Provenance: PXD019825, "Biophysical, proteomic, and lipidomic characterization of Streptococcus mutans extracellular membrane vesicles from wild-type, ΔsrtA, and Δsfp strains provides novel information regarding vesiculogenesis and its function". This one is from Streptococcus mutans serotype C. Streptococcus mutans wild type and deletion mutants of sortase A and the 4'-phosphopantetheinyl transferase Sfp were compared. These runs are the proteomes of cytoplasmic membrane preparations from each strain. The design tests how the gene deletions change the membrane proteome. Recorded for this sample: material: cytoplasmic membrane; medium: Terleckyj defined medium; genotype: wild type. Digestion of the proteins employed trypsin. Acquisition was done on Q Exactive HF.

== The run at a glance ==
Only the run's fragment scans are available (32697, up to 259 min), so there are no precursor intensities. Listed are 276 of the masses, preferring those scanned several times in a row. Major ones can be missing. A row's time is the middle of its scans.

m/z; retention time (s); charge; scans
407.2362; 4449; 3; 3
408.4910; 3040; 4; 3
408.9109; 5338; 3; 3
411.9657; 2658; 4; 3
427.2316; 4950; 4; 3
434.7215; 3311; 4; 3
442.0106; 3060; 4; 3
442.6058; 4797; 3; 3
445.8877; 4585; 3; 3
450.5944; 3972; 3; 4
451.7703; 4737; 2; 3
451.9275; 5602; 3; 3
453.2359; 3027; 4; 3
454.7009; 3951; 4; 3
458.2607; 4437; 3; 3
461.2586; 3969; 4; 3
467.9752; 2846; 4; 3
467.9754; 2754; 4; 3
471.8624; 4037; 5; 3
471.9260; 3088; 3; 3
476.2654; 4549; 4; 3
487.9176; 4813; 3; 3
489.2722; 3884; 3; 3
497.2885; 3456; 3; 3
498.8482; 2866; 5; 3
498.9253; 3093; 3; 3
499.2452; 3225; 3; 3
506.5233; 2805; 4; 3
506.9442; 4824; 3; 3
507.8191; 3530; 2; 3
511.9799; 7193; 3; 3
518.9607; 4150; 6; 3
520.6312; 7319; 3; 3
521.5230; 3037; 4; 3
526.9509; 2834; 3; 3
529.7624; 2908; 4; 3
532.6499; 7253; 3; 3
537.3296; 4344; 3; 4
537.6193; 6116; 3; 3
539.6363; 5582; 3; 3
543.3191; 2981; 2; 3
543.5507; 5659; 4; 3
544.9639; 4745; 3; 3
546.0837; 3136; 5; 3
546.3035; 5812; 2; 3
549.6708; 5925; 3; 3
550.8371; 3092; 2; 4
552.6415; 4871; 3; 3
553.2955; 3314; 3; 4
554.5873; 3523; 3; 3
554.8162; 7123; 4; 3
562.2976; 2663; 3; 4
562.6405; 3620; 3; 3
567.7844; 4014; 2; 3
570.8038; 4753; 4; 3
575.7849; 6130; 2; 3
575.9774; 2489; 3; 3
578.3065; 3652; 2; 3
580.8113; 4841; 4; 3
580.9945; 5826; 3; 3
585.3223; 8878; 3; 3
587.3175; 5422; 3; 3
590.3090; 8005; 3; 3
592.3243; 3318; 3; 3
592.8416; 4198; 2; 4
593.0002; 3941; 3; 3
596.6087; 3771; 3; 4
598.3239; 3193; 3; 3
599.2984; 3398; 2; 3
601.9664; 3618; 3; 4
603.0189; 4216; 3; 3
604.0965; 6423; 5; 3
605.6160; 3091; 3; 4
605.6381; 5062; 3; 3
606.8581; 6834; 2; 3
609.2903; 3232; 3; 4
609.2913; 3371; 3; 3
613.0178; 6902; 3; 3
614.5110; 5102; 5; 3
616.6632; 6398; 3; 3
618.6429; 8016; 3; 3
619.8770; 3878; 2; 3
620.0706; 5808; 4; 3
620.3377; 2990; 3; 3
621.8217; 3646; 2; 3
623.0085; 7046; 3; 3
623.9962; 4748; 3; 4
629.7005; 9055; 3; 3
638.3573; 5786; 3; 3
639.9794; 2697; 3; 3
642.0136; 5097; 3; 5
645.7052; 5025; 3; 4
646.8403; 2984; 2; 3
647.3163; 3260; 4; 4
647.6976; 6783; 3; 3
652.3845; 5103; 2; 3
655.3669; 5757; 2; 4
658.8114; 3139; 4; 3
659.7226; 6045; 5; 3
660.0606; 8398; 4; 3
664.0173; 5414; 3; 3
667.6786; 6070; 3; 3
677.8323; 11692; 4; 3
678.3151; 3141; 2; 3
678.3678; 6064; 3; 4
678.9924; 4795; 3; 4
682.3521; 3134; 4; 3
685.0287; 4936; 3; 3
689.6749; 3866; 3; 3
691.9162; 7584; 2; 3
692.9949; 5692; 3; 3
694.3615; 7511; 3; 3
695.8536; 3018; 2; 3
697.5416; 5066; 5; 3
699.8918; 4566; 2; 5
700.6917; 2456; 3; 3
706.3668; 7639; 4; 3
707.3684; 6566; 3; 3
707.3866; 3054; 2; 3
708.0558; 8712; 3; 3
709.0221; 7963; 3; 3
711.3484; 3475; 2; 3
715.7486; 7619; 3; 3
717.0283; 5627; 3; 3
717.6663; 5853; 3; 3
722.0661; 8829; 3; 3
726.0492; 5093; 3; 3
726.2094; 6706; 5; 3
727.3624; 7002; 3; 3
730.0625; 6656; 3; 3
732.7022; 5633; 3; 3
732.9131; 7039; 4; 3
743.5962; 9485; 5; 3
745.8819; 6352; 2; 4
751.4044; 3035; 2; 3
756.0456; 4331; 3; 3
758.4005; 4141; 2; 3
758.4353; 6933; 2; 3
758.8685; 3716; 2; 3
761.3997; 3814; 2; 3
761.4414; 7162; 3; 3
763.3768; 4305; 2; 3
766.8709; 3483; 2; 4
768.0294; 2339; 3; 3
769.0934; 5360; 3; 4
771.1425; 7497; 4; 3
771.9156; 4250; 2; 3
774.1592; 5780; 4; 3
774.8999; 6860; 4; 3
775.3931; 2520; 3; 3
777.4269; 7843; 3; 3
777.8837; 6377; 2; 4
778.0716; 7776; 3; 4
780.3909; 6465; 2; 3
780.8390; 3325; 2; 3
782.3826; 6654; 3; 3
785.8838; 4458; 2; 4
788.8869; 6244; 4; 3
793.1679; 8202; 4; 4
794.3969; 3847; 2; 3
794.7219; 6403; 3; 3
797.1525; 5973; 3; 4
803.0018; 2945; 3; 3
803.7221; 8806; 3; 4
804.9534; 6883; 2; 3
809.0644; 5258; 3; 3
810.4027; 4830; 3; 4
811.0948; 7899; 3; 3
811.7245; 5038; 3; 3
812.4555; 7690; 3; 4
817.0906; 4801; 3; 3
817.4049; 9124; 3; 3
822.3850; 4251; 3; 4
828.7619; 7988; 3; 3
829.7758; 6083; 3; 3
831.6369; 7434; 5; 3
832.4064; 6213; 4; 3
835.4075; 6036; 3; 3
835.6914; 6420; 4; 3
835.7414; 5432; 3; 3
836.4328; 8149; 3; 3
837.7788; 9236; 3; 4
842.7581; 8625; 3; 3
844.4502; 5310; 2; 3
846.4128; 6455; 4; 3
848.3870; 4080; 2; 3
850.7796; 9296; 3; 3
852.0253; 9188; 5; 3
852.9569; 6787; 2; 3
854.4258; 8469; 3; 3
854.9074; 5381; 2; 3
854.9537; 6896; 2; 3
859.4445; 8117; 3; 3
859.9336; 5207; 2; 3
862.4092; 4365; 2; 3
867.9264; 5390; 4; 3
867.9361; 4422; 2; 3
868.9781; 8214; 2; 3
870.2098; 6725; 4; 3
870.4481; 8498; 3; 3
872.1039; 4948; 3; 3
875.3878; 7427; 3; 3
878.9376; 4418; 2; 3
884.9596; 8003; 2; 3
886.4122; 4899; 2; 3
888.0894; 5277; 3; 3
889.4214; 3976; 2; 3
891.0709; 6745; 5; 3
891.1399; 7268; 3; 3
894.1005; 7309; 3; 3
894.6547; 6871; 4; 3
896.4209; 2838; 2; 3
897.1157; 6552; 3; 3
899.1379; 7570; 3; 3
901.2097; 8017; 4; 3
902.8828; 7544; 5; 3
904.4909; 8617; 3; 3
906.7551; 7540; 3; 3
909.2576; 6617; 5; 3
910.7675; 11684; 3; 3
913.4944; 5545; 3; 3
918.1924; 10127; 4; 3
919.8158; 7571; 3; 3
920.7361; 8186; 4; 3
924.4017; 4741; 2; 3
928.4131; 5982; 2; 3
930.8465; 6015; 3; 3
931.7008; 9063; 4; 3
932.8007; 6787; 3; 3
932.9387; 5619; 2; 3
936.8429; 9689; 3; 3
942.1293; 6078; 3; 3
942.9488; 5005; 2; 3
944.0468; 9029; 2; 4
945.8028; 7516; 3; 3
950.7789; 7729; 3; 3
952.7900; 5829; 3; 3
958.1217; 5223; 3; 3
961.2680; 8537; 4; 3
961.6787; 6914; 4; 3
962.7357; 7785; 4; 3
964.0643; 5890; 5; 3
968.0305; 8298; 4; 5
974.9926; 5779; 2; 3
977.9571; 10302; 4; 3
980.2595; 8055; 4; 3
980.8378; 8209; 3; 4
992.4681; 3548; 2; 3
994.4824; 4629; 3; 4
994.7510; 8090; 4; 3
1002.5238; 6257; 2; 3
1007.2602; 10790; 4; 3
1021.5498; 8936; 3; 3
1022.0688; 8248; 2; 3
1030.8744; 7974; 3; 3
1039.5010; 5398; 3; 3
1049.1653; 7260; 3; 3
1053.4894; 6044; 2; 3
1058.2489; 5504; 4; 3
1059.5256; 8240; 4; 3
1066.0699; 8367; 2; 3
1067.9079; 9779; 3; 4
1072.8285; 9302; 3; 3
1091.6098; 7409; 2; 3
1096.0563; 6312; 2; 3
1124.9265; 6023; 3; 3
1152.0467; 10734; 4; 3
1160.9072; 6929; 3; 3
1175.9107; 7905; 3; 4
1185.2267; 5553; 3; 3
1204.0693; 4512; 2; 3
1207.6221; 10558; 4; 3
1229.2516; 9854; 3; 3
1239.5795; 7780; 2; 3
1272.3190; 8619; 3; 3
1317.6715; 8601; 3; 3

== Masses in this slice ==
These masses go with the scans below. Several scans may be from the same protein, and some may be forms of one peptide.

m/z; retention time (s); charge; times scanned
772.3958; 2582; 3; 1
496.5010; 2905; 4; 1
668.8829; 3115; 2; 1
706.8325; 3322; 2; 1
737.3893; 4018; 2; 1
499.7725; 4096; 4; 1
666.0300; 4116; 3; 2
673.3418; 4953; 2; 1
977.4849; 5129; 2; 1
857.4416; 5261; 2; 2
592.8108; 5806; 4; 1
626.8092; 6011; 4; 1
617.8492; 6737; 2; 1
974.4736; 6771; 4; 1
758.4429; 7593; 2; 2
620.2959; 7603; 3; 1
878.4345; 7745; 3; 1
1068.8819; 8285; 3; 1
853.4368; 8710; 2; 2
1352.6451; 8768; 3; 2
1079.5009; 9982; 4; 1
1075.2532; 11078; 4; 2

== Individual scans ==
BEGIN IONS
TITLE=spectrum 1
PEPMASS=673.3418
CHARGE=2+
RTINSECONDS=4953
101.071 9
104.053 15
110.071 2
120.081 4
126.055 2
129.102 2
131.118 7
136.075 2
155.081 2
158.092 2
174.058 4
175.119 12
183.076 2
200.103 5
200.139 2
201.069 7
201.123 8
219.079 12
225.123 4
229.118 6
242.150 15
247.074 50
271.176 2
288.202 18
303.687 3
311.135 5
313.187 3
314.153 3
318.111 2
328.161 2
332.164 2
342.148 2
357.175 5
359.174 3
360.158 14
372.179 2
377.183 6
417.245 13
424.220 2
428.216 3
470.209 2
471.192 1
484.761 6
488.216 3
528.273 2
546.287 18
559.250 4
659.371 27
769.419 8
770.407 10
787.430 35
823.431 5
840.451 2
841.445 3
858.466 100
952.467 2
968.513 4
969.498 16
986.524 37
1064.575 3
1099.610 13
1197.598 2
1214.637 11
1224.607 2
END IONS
Candidate: MDLQAQLEELR [high]
Source protein: Phenylalanine--tRNA ligase alpha subunit (pheS, Q8CWX1)
What each peak is: y1 at 175.12; y2 at 288.20; y3 at 417.25; y4 at 546.29; y5 at 659.37; y6 at 787.43; y7 at 858.47; y8 at 986.52; y9 at 1099.61; y10 at 1214.64; b2 at 247.07; b3 at 360.16; b4 at 488.22; b5 at 559.25; y1-NH3 at 158.09; y2-NH3 at 271.18; y4-H2O at 528.27; y6-H2O at 769.42; y6-NH3 at 770.41; y7-H2O at 840.45; y7-NH3 at 841.45; y8-H2O at 968.51; y8-NH3 at 969.50; y8-H2O^2+ at 484.76; y10-NH3 at 1197.60; b3-H2O at 342.15; b4-H2O at 470.21; b4-NH3 at 471.19; a2 at 219.08; a3 at 332.16; QA internal at 200.10; DL-CO internal at 201.12; DL internal at 229.12; LQ internal at 242.15; LQA internal at 313.19; QAQ internal at 328.16; DLQ internal at 357.18; LEE internal at 372.18; DLQA internal at 428.22; imm Q at 101.07; imm M at 104.05

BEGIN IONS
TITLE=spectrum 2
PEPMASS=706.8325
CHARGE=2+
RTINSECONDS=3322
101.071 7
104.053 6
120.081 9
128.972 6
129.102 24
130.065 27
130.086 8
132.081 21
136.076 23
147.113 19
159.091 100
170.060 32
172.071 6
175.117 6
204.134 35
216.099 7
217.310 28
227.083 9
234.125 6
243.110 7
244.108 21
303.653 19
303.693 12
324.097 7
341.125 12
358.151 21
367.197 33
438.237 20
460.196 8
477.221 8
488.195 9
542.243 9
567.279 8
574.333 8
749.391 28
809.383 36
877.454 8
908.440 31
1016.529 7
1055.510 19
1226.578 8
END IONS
Candidate: WGNFVNQEAYGK [high]
Source protein: Phosphatidylglycerol--prolipoprotein diacylglyceryl transferase (lgt, P72482)
What each peak is: y1 at 147.11; y2 at 204.13; y3 at 367.20; y4 at 438.24; y5 at 567.28; y7 at 809.38; y8 at 908.44; y9 at 1055.51; y11 at 1226.58; b2 at 244.11; b3 at 358.15; y1-H2O at 129.10; y1-NH3 at 130.09; b3-NH3 at 341.13; b4-NH3 at 488.20; GN internal at 172.07; NQ internal at 243.11; imm Q at 101.07; imm F at 120.08; imm Y at 136.08; imm W at 159.09

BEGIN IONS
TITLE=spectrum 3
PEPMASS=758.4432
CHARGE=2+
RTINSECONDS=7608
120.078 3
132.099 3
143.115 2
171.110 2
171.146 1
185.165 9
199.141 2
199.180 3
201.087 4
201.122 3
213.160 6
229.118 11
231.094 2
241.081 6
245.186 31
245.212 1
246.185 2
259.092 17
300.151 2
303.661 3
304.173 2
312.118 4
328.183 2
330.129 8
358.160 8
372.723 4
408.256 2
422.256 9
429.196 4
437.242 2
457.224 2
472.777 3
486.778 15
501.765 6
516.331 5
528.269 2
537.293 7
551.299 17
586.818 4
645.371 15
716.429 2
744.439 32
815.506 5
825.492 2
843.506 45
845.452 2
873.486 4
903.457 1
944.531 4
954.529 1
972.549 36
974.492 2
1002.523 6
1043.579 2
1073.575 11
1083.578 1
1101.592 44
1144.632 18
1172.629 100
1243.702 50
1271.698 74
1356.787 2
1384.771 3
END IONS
Candidate: FRLVEVVEEAVII [high]
Source protein: Small ribosomal subunit protein uS17 (rpsQ, Q8DS22)
What each peak is: y2 at 245.19; b2 at 304.17; b4 at 516.33; b5 at 645.37; b6 at 744.44; b6^2+ at 372.72; b7 at 843.51; b7^2+ at 422.26; b8 at 972.55; b8^2+ at 486.78; b9 at 1101.59; b9^2+ at 551.30; b10 at 1172.63; b10^2+ at 586.82; b11 at 1271.70; b12 at 1384.77; b7-H2O at 825.49; b9-H2O at 1083.58; a10 at 1144.63; a11 at 1243.70; a12 at 1356.79; LV-CO internal at 185.17; EA internal at 201.09; VE-CO internal at 201.12; LV internal at 213.16; VE internal at 229.12; EE-H2O internal at 241.08; EE internal at 259.09; EEA-H2O internal at 312.12; EEA internal at 330.13; VEE internal at 358.16; VEEA internal at 429.20; imm F at 120.08

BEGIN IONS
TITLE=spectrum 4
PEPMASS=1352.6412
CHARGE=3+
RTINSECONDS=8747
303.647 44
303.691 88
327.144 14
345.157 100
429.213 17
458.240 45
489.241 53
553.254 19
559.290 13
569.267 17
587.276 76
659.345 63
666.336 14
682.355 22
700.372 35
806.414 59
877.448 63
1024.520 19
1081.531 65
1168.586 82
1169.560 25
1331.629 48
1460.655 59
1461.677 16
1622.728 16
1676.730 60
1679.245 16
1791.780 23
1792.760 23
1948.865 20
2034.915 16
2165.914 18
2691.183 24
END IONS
Candidate: TGWIEILGAGMVHPSVLEMSGVDSEEYSGFAFGLGQER [fairly high]
Source protein: Phenylalanine--tRNA ligase alpha subunit (pheS, Q8CWX1) (or a close relative)
What each peak is: y4 at 489.24; y6 at 659.35; y7 at 806.41; y8 at 877.45; y9 at 1024.52; y10 at 1081.53; y11 at 1168.59; y12 at 1331.63; y13 at 1460.66; y15 at 1676.73; y16 at 1791.78; y19 at 2034.92; y20 at 2165.91; y25 at 2691.18; b3 at 345.16; b4 at 458.24; b5 at 587.28; b6 at 700.37; b3-H2O at 327.14; b5-H2O at 569.27; b6-H2O at 682.36; a5 at 559.29; WIE internal at 429.21

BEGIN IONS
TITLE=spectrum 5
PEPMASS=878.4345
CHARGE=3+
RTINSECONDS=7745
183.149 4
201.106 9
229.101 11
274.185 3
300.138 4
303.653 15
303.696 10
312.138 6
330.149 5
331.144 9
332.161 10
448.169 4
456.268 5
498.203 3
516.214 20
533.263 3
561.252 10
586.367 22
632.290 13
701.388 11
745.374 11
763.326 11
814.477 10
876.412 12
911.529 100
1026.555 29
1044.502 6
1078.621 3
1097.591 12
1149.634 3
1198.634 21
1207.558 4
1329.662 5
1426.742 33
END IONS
Candidate: IGC[+57.0215]MVLAMPAYPMTADPLDQLAVR [high]
Source protein: Beta-glucosidase (bglA, Q9KJ76)
What each peak is: y2 at 274.19; y5 at 586.37; y6 at 701.39; y7 at 814.48; y8 at 911.53; y8^2+ at 456.27; y9 at 1026.56; y10 at 1097.59; y11 at 1198.63; y13 at 1426.74; b3 at 331.14; b5 at 561.25; b7 at 745.37; b8 at 876.41; b10 at 1044.50; b11 at 1207.56; MP-CO internal at 201.11; MP internal at 229.10; AMP internal at 300.14; PMT-H2O internal at 312.14; PMT internal at 330.15; PAY internal at 332.16; GC[+57.0215]MV internal at 448.17; PMTAD internal at 516.21

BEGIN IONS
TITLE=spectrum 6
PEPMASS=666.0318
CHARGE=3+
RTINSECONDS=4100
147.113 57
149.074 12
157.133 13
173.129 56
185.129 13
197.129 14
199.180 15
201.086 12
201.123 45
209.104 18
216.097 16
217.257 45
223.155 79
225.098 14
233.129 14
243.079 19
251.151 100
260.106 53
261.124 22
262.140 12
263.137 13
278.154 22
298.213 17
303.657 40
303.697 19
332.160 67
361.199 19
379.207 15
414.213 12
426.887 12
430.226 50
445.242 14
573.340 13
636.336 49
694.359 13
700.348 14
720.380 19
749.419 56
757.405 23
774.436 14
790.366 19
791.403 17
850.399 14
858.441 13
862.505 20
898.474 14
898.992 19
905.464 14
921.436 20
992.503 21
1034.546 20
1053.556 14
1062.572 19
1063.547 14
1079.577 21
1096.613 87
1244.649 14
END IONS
Candidate: VTSQISHFPHIIASSLMK [fairly high]
Source protein: Prephenate dehydrogenase (IGS65_004185, A0AAX1K4V0)
What each peak is: y1 at 147.11; y2 at 278.15; y6 at 636.34; y7 at 749.42; y8 at 862.51; y10 at 1096.61; y16^2+ at 898.47; b2 at 201.12; y2-NH3 at 261.12; y10-NH3 at 1079.58; a2 at 173.13; IIA internal at 298.21; SLM internal at 332.16; TSQI internal at 430.23

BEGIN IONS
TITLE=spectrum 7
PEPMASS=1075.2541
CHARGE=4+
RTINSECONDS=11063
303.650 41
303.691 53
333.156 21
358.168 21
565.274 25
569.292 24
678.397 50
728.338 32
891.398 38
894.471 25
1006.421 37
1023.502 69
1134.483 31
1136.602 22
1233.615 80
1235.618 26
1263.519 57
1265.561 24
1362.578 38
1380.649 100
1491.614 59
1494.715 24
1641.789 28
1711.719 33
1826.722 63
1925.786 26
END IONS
Candidate: HVLSQISEEIEDIFLGMGFQVVDGYEVEQDYYNFER [fairly high]
Source protein: Phenylalanine--tRNA ligase alpha subunit (pheS, Q8CWX1)
What each peak is: y4 at 565.27; y5 at 728.34; y6 at 891.40; y7 at 1006.42; y8 at 1134.48; y9 at 1263.52; y10 at 1362.58; y11 at 1491.61; y13 at 1711.72; y14 at 1826.72; y15 at 1925.79; b6 at 678.40; b8 at 894.47; b9 at 1023.50; b10 at 1136.60; b12 at 1380.65; GFQ internal at 333.16

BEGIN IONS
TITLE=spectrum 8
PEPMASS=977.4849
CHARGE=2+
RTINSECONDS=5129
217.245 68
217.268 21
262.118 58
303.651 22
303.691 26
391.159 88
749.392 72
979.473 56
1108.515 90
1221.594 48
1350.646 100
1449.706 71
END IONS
Candidate: FNEIVEIETEPISYNR selected as M+1 [high]
Source protein: Acyl-[acyl-carrier-protein] thioesterase (IGS65_001560, A0AAX1K3G6)
What each peak is: y6 at 749.39; y8 at 979.47; y9 at 1108.52; y10 at 1221.59; y11 at 1350.65; y12 at 1449.71; b2 at 262.12; b3 at 391.16

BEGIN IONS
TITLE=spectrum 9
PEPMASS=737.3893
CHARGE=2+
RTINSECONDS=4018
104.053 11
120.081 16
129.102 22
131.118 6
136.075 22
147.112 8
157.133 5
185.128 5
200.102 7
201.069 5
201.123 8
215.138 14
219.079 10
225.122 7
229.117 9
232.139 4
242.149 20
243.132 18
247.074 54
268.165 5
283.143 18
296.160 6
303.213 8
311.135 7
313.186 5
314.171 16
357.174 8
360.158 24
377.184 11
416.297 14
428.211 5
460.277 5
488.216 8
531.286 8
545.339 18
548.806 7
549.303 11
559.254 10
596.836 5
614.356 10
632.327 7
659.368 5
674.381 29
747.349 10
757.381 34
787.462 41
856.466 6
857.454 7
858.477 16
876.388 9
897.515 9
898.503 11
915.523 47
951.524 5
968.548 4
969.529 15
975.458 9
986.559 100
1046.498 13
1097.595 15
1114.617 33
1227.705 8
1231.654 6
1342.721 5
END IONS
Relative to scan 1, the neutral mass is about 128.10 Da heavier. Shared peaks include that scan's b2, b3, b4 and b5. Shifted by that mass: scan 1's y1 to 303.21 (y2 here), y2 to 416.30 (y3 here), y3 to 545.34 (y4 here), y4 to 674.38 (y5 here), y5 to 787.46 (y6 here).
Candidate: MDLQAQLEELRK [high]
Source protein: Phenylalanine--tRNA ligase alpha subunit (pheS, Q8CWX1)
What each peak is: y1 at 147.11; y2 at 303.21; y3 at 416.30; y4 at 545.34; y5 at 674.38; y6 at 787.46; y7 at 915.52; y8 at 986.56; y9 at 1114.62; y10 at 1227.71; y10^2+ at 614.36; y11 at 1342.72; b2 at 247.07; b3 at 360.16; b4 at 488.22; b5 at 559.25; y1-H2O at 129.10; y7-H2O at 897.52; y7-NH3 at 898.50; y8-H2O at 968.55; y8-NH3 at 969.53; y9-NH3 at 1097.60; y9-H2O^2+ at 548.81; y9-NH3^2+ at 549.30; a2 at 219.08; QA internal at 200.10; DL-CO internal at 201.12; LE-CO internal at 215.14; LE-H2O internal at 225.12; DL internal at 229.12; LQ internal at 242.15; LE internal at 243.13; LQA internal at 313.19; DLQ internal at 357.17; DLQA internal at 428.21; imm M at 104.05

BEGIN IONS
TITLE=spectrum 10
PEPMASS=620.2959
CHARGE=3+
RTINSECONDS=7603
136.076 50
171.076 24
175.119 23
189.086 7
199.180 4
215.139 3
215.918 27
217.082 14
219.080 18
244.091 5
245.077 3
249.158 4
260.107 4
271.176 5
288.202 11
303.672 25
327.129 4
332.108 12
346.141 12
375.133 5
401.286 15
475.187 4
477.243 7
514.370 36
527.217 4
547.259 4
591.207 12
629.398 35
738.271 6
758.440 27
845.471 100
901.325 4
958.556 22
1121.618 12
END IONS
Candidate: DMQDTFYISEDILLR [fairly high]
Source protein: Phenylalanine--tRNA ligase alpha subunit (pheS, Q8CWX1)
What each peak is: y1 at 175.12; y2 at 288.20; y3 at 401.29; y4 at 514.37; y5 at 629.40; y6 at 758.44; y7 at 845.47; y8 at 958.56; y9 at 1121.62; b3 at 375.13; b5 at 591.21; b6 at 738.27; y2-NH3 at 271.18; a2 at 219.08; DT-CO internal at 189.09; DT internal at 217.08; QD internal at 244.09; ED internal at 245.08; MQ internal at 260.11; SED internal at 332.11; imm Y at 136.08

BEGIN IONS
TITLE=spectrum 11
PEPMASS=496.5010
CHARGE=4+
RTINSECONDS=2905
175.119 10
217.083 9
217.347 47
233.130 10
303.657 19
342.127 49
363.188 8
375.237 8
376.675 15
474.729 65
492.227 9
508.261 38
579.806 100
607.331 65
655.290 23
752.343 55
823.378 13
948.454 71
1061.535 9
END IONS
Candidate: RVHDVPEDLVAPYESEK [high]
Source protein: Acyl-[acyl-carrier-protein] thioesterase (IGS65_001560, A0AAX1K3G6)
What each peak is: y3 at 363.19; y4 at 492.23; y5 at 655.29; y6 at 752.34; y6^2+ at 376.68; y7 at 823.38; b4 at 508.26; b5 at 607.33; b8 at 948.45; b8^2+ at 474.73; b9 at 1061.54; ES internal at 217.08; PED internal at 342.13

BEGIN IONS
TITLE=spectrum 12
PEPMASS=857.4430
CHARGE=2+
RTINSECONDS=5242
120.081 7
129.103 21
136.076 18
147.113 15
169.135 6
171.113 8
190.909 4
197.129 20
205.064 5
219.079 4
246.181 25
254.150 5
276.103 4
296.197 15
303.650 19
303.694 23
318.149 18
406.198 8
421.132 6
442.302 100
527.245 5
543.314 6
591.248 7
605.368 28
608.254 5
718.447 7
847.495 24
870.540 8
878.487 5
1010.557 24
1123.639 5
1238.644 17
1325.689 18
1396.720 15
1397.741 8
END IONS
Candidate: LGM[+15.9949]ASDLYEIYPVVK [high]
Source protein: Malonyl CoA-acyl carrier protein transacylase (fabD, Q8CWW8)
What each peak is: y1 at 147.11; y2 at 246.18; y4 at 442.30; y5 at 605.37; y6 at 718.45; y7 at 847.50; y8 at 1010.56; y9 at 1123.64; y11 at 1325.69; y12 at 1396.72; b2 at 171.11; b3 at 318.15; b6 at 591.25; y1-H2O at 129.10; b3-CH4SO at 254.15; b6-CH4SO at 527.25; PV-CO internal at 169.14; PV internal at 197.13; GM[+15.9949] internal at 205.06; M[+15.9949]A internal at 219.08; GM[+15.9949]A internal at 276.10; PVV internal at 296.20; LYE internal at 406.20; imm Y at 136.08

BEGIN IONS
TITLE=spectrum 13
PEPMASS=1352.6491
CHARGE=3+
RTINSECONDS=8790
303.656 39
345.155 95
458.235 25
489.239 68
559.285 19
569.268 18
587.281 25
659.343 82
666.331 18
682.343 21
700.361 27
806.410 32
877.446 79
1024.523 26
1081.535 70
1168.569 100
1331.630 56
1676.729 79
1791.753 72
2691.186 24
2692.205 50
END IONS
Same precursor as scan 4. The peaks in common include that scan's y8, y9, y10, y11, y12, y15, y16 and y25.
Candidate: TGWIEILGAGMVHPSVLEMSGVDSEEYSGFAFGLGQER [fairly high]
Source protein: Phenylalanine--tRNA ligase alpha subunit (pheS, Q8CWX1) (or a close relative)
What each peak is: y4 at 489.24; y6 at 659.34; y7 at 806.41; y8 at 877.45; y9 at 1024.52; y10 at 1081.54; y11 at 1168.57; y12 at 1331.63; y15 at 1676.73; y16 at 1791.75; y25 at 2691.19; b3 at 345.16; b4 at 458.24; b5 at 587.28; b6 at 700.36; b5-H2O at 569.27; b6-H2O at 682.34; a5 at 559.29; y25 iso1 at 2692.21

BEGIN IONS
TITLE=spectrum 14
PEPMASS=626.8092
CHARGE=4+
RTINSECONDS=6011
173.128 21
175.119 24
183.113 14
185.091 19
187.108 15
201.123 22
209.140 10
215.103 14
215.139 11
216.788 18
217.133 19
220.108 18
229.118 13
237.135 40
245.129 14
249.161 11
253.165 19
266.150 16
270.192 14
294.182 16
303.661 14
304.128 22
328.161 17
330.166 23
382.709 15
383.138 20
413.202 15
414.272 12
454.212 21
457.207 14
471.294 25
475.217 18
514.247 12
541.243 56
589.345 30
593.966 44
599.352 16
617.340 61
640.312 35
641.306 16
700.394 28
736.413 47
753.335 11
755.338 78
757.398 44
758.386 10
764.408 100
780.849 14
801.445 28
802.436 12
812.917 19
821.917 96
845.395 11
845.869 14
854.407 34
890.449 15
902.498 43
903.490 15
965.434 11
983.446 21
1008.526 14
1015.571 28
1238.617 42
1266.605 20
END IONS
Candidate: LRPSYFPFTEPSVEVDVSC[+57.0215]FK [high]
Source protein: Phenylalanine--tRNA ligase alpha subunit (pheS, Q8CWX1)
What each peak is: y2 at 294.18; y3 at 454.21; y4 at 541.24; y5 at 640.31; y6 at 755.34; y7 at 854.41; y8 at 983.45; y11 at 1266.61; b2 at 270.19; b5 at 617.34; b6 at 764.41; b6^2+ at 382.71; b8 at 1008.53; b10 at 1238.62; y8-H2O at 965.43; b2-NH3 at 253.17; b3-H2O^2+ at 175.12; a5 at 589.35; a6 at 736.41; EPSV internal at 413.20; PFTE internal at 475.22

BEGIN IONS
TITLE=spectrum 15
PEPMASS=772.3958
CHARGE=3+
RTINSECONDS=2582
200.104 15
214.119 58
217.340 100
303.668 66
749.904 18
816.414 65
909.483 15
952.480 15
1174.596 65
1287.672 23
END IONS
Candidate: GGVAQSGSSSPLITEKPTEDNLK [low]
Source protein: Beta-glucosidase (bglA, Q9KJ76), if the peptide is right
What each peak is: y7 at 816.41; y10 at 1174.60; y11 at 1287.67; b3 at 214.12; AQ internal at 200.10

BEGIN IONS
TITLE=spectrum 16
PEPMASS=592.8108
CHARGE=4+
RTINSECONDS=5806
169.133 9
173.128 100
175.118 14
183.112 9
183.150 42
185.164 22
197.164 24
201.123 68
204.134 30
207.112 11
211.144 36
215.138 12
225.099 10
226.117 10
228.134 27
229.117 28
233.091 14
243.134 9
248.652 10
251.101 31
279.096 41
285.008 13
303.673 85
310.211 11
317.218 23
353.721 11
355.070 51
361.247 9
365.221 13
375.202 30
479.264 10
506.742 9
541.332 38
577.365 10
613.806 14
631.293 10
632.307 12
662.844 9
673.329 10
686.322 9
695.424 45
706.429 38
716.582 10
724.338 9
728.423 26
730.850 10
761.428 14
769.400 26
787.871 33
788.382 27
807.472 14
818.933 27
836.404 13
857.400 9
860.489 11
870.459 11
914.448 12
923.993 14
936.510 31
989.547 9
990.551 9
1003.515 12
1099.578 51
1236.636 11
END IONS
Candidate: YDIEPLVTLSHYETPLHLAR selected as M+1 [high]
Source protein: Beta-glucosidase (bglA, Q9KJ76)
What each peak is: y1 at 175.12; y4^2+ at 248.65; y6 at 706.43; y6^2+ at 353.72; y7 at 807.47; y8 at 936.51; y9 at 1099.58; y10 at 1236.64; y13^2+ at 769.40; y14^2+ at 818.93; y16^2+ at 923.99; b2 at 279.10; y4-NH3 at 479.26; a2 at 251.10; PLV internal at 310.21

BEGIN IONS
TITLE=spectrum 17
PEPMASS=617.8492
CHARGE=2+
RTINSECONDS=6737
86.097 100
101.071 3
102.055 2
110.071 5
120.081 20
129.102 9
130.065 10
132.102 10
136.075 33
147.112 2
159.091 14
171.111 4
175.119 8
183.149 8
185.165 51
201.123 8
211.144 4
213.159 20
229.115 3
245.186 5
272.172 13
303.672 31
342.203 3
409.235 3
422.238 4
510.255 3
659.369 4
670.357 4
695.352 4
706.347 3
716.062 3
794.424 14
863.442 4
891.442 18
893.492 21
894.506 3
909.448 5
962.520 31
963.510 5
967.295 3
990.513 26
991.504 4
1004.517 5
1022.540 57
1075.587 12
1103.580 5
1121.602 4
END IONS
Against scan 3, the neutral mass is about 281.19 Da lighter. Recurring here: that scan's y2. Shifted by that mass: scan 3's b10 to 891.44 (b8 here), b11 to 990.51 (b9 here), b12 to 1103.58 (b10 here).
Candidate: LVEVVEEAVII plus a sodium ion in place of a proton (+21.982 Da), site not determined [fairly high]
Source protein: Small ribosomal subunit protein uS17 (rpsQ, Q8DS22)
What each peak is: y1 at 132.10; y2 at 245.19; y6 at 695.35; y7 at 794.42; y8 at 893.49; y9 at 1022.54; y10 at 1121.60; b2 at 213.16; b3 at 342.20; b8 at 891.44; b9 at 990.51; b10 at 1103.58; y9-H2O at 1004.52; a2 at 185.17; a8 at 863.44; a9 at 962.52; AV internal at 171.11; imm L/I at 86.10; imm E at 102.06

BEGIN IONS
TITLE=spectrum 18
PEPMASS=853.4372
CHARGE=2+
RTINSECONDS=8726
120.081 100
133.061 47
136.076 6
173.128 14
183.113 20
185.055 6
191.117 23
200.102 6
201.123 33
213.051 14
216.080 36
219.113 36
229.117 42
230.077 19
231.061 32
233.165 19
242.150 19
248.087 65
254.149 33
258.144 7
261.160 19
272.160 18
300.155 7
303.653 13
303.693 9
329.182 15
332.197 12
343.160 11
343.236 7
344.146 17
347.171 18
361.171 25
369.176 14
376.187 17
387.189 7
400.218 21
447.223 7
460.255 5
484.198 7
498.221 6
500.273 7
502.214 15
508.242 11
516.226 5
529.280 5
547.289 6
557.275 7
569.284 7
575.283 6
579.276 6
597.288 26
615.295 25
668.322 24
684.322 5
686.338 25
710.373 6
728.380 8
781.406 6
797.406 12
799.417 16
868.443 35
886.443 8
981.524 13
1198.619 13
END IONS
Candidate: ISAVEDLASLQAFLDN [high]
Source protein: Malonyl CoA-acyl carrier protein transacylase (fabD, Q8CWW8)
What each peak is: y1 at 133.06; y2 at 248.09; y3 at 361.17; y4 at 508.24; y5 at 579.28; b2 at 201.12; b3 at 272.16; b5 at 500.27; b6 at 615.30; b7 at 728.38; b8 at 799.42; b9 at 886.44; b12 at 1198.62; y2-H2O at 230.08; y2-NH3 at 231.06; y3-H2O at 343.16; y3-NH3 at 344.15; b2-H2O at 183.11; b3-H2O at 254.15; b6-H2O at 597.29; b7-H2O at 710.37; b8-H2O at 781.41; b9-H2O at 868.44; b10-H2O at 981.52; a2 at 173.13; AF-CO internal at 191.12; QA internal at 200.10; AF internal at 219.11; VE internal at 229.12; FL-CO internal at 233.17; LQ internal at 242.15; SAV internal at 258.14; FL internal at 261.16; AVE internal at 300.16; SLQ internal at 329.18; AFL internal at 332.20; QAF internal at 347.17; FLD internal at 376.19; SAVE internal at 387.19; ASLQ internal at 400.22; AFLD internal at 447.22; LQAF internal at 460.26; imm F at 120.08

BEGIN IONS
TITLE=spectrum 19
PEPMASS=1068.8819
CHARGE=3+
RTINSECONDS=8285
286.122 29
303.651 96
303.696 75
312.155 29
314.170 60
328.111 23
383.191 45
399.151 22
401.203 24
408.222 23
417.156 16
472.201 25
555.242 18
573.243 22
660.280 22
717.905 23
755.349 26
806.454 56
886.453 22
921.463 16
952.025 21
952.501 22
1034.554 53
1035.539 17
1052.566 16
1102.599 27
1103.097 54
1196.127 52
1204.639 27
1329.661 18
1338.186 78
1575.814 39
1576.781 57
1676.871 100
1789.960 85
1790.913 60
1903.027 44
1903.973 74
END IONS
Candidate: IAESEPGMWTSILLTNQEAVLDRIENFK [fairly high]
Source protein: Prephenate dehydrogenase (IGS65_004185, A0AAX1K4V0)
What each peak is: y3 at 408.22; y6 at 806.45; y7 at 921.46; y8 at 1034.55; y13 at 1575.81; y14 at 1676.87; y15 at 1789.96; y16 at 1903.03; y16^2+ at 952.03; y19^2+ at 1102.60; y23^2+ at 1338.19; b3 at 314.17; b4 at 401.20; y15-H2O^2+ at 886.45; y23-NH3^2+ at 1329.66; b4-H2O at 383.19; PGM internal at 286.12; PGMW internal at 472.20; PGMWTS internal at 660.28; y19^2+ iso1 at 1103.10

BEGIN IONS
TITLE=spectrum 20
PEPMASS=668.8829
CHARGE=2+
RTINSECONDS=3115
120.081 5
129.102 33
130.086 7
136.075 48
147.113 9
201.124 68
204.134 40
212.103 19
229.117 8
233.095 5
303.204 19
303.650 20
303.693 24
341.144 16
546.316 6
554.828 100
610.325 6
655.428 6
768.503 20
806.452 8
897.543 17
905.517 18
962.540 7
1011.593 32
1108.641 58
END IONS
Candidate: DLPNELRPVVGK [high]
Source protein: Phenylalanine--tRNA ligase alpha subunit (pheS, Q8CWX1)
What each peak is: y1 at 147.11; y2 at 204.13; y3 at 303.20; y6 at 655.43; y7 at 768.50; y8 at 897.54; y9 at 1011.59; y10 at 1108.64; y10^2+ at 554.83; b2 at 229.12; y1-H2O at 129.10; y1-NH3 at 130.09; y10-NH3^2+ at 546.32; a2 at 201.12; PN internal at 212.10; PNE internal at 341.14

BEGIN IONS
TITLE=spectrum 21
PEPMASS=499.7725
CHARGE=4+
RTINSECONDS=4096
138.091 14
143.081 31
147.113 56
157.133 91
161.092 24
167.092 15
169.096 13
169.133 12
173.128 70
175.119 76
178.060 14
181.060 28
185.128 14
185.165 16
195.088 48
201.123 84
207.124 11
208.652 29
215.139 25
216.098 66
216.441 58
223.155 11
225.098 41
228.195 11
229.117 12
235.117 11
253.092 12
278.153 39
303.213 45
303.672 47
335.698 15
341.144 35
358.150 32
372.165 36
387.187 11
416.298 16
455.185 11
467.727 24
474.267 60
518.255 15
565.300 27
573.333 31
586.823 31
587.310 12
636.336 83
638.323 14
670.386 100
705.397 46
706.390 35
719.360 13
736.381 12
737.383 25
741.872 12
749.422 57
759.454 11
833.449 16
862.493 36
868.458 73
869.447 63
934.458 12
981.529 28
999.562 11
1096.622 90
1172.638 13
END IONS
The same neutral mass as scan 6, at another charge and at about the same time. Recurring here: that scan's b2, y1, y2, y6, y7 and y10.
Candidate: VTSQISHFPHIIASSLMK [high]
Source protein: Prephenate dehydrogenase (IGS65_004185, A0AAX1K4V0)
What each peak is: y1 at 147.11; y2 at 278.15; y5 at 565.30; y6 at 636.34; y7 at 749.42; y9 at 999.56; y10 at 1096.62; b2 at 201.12; a2 at 173.13; SHF internal at 372.17
Probable second peptide in the scan: VLNPQDYPVDLAR, charge 3, m/z 500.60; its peaks: y1 at 175.12; y4 at 474.27; y5 at 573.33; y6 at 670.39; y7 at 833.45

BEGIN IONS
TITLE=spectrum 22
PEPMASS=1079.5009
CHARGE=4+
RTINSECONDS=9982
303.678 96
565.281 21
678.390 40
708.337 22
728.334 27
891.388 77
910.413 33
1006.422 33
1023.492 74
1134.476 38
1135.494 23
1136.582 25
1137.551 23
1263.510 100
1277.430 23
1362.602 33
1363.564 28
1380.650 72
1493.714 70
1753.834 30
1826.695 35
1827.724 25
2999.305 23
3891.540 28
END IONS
Candidate: HVLSQISEEIEDIFLGM[+15.9949]GFQVVDGYEVEQDYYNFER selected as M+1 [fairly high]
Source protein: Phenylalanine--tRNA ligase alpha subunit (pheS, Q8CWX1)
What each peak is: y4 at 565.28; y5 at 728.33; y6 at 891.39; y7 at 1006.42; y8 at 1134.48; y9 at 1263.51; y10 at 1362.60; b6 at 678.39; b9 at 1023.49; b10 at 1136.58; b12 at 1380.65; b13 at 1493.71

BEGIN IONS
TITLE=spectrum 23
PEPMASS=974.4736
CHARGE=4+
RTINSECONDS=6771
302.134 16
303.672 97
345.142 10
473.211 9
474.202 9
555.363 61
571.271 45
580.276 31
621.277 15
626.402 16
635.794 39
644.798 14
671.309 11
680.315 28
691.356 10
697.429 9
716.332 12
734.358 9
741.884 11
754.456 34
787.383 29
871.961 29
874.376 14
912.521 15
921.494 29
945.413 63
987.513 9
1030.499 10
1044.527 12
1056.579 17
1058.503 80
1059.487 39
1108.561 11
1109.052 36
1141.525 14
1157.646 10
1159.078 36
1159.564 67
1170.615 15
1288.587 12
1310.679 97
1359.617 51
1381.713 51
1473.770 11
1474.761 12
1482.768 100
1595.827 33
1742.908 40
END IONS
Candidate: unidentified

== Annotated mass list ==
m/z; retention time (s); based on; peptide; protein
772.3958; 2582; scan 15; GGVAQSGSSSPLITEKPTEDNLK (uncertain); bglA, if the peptide is right
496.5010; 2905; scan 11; RVHDVPEDLVAPYESEK; Acyl-[acyl-carrier-protein] thioesterase (A0AAX1K3G6)
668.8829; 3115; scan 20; DLPNELRPVVGK; pheS
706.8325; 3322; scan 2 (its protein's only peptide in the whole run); WGNFVNQEAYGK; lgt (rests on one peptide)
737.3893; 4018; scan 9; MDLQAQLEELRK; pheS
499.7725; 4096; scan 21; VTSQISHFPHIIASSLMK; Prephenate dehydrogenase (A0AAX1K4V0)
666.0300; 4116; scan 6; VTSQISHFPHIIASSLMK; Prephenate dehydrogenase (A0AAX1K4V0)
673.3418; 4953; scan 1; MDLQAQLEELR; pheS
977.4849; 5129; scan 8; FNEIVEIETEPISYNR selected as M+1; Acyl-[acyl-carrier-protein] thioesterase (A0AAX1K3G6)
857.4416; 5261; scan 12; LGM[+15.9949]ASDLYEIYPVVK; fabD
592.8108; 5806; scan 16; YDIEPLVTLSHYETPLHLAR selected as M+1; bglA
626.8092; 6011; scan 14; LRPSYFPFTEPSVEVDVSC[+57.0215]FK; pheS
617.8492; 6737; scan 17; LVEVVEEAVII plus a sodium ion in place of a proton (+21.982 Da), site not determined; rpsQ
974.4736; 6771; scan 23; unknown; -
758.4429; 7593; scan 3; FRLVEVVEEAVII; rpsQ
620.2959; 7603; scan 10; DMQDTFYISEDILLR; pheS
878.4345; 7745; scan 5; IGC[+57.0215]MVLAMPAYPMTADPLDQLAVR; bglA
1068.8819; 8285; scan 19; IAESEPGMWTSILLTNQEAVLDRIENFK; Prephenate dehydrogenase (A0AAX1K4V0)
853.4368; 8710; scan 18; ISAVEDLASLQAFLDN; fabD
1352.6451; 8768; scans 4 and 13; TGWIEILGAGMVHPSVLEMSGVDSEEYSGFAFGLGQER; pheS (or a close relative)
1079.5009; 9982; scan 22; HVLSQISEEIEDIFLGM[+15.9949]GFQVVDGYEVEQDYYNFER selected as M+1; pheS
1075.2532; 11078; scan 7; HVLSQISEEIEDIFLGMGFQVVDGYEVEQDYYNFER; pheS

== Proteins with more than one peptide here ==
- Scans 1, 4, 7, 9, 10, 13, 14, 20 and 22: 7 peptides of Phenylalanine--tRNA ligase alpha subunit (pheS, Q8CWX1). These scans cover residues 1-12, 52-63, 112-147, 158-172, 252-272 and 284-321 of its 347 residues. 1 of the peptides could also come from a close relative.
- Scans 3 and 17: 2 peptides of Small ribosomal subunit protein uS17 (rpsQ, Q8DS22). These scans cover residues 74-86 of its 86 residues.
- Scans 5 and 16: 2 peptides of Beta-glucosidase (bglA, Q9KJ76). These scans cover residues 124-143 and 233-256 of its 479 residues. Scan 15 may belong here too.
- Scans 6, 19 and 21: 2 peptides of Prephenate dehydrogenase (IGS65_004185, A0AAX1K4V0). These scans cover residues 184-201 and 227-254 of its 368 residues.
- Scans 8 and 11: 2 peptides of Acyl-[acyl-carrier-protein] thioesterase (IGS65_001560, A0AAX1K3G6). These scans cover residues 72-87 and 120-136 of its 242 residues.
- Scans 12 and 18: 2 peptides of Malonyl CoA-acyl carrier protein transacylase (fabD, Q8CWW8). These scans cover residues 16-30 and 291-306 of its 306 residues.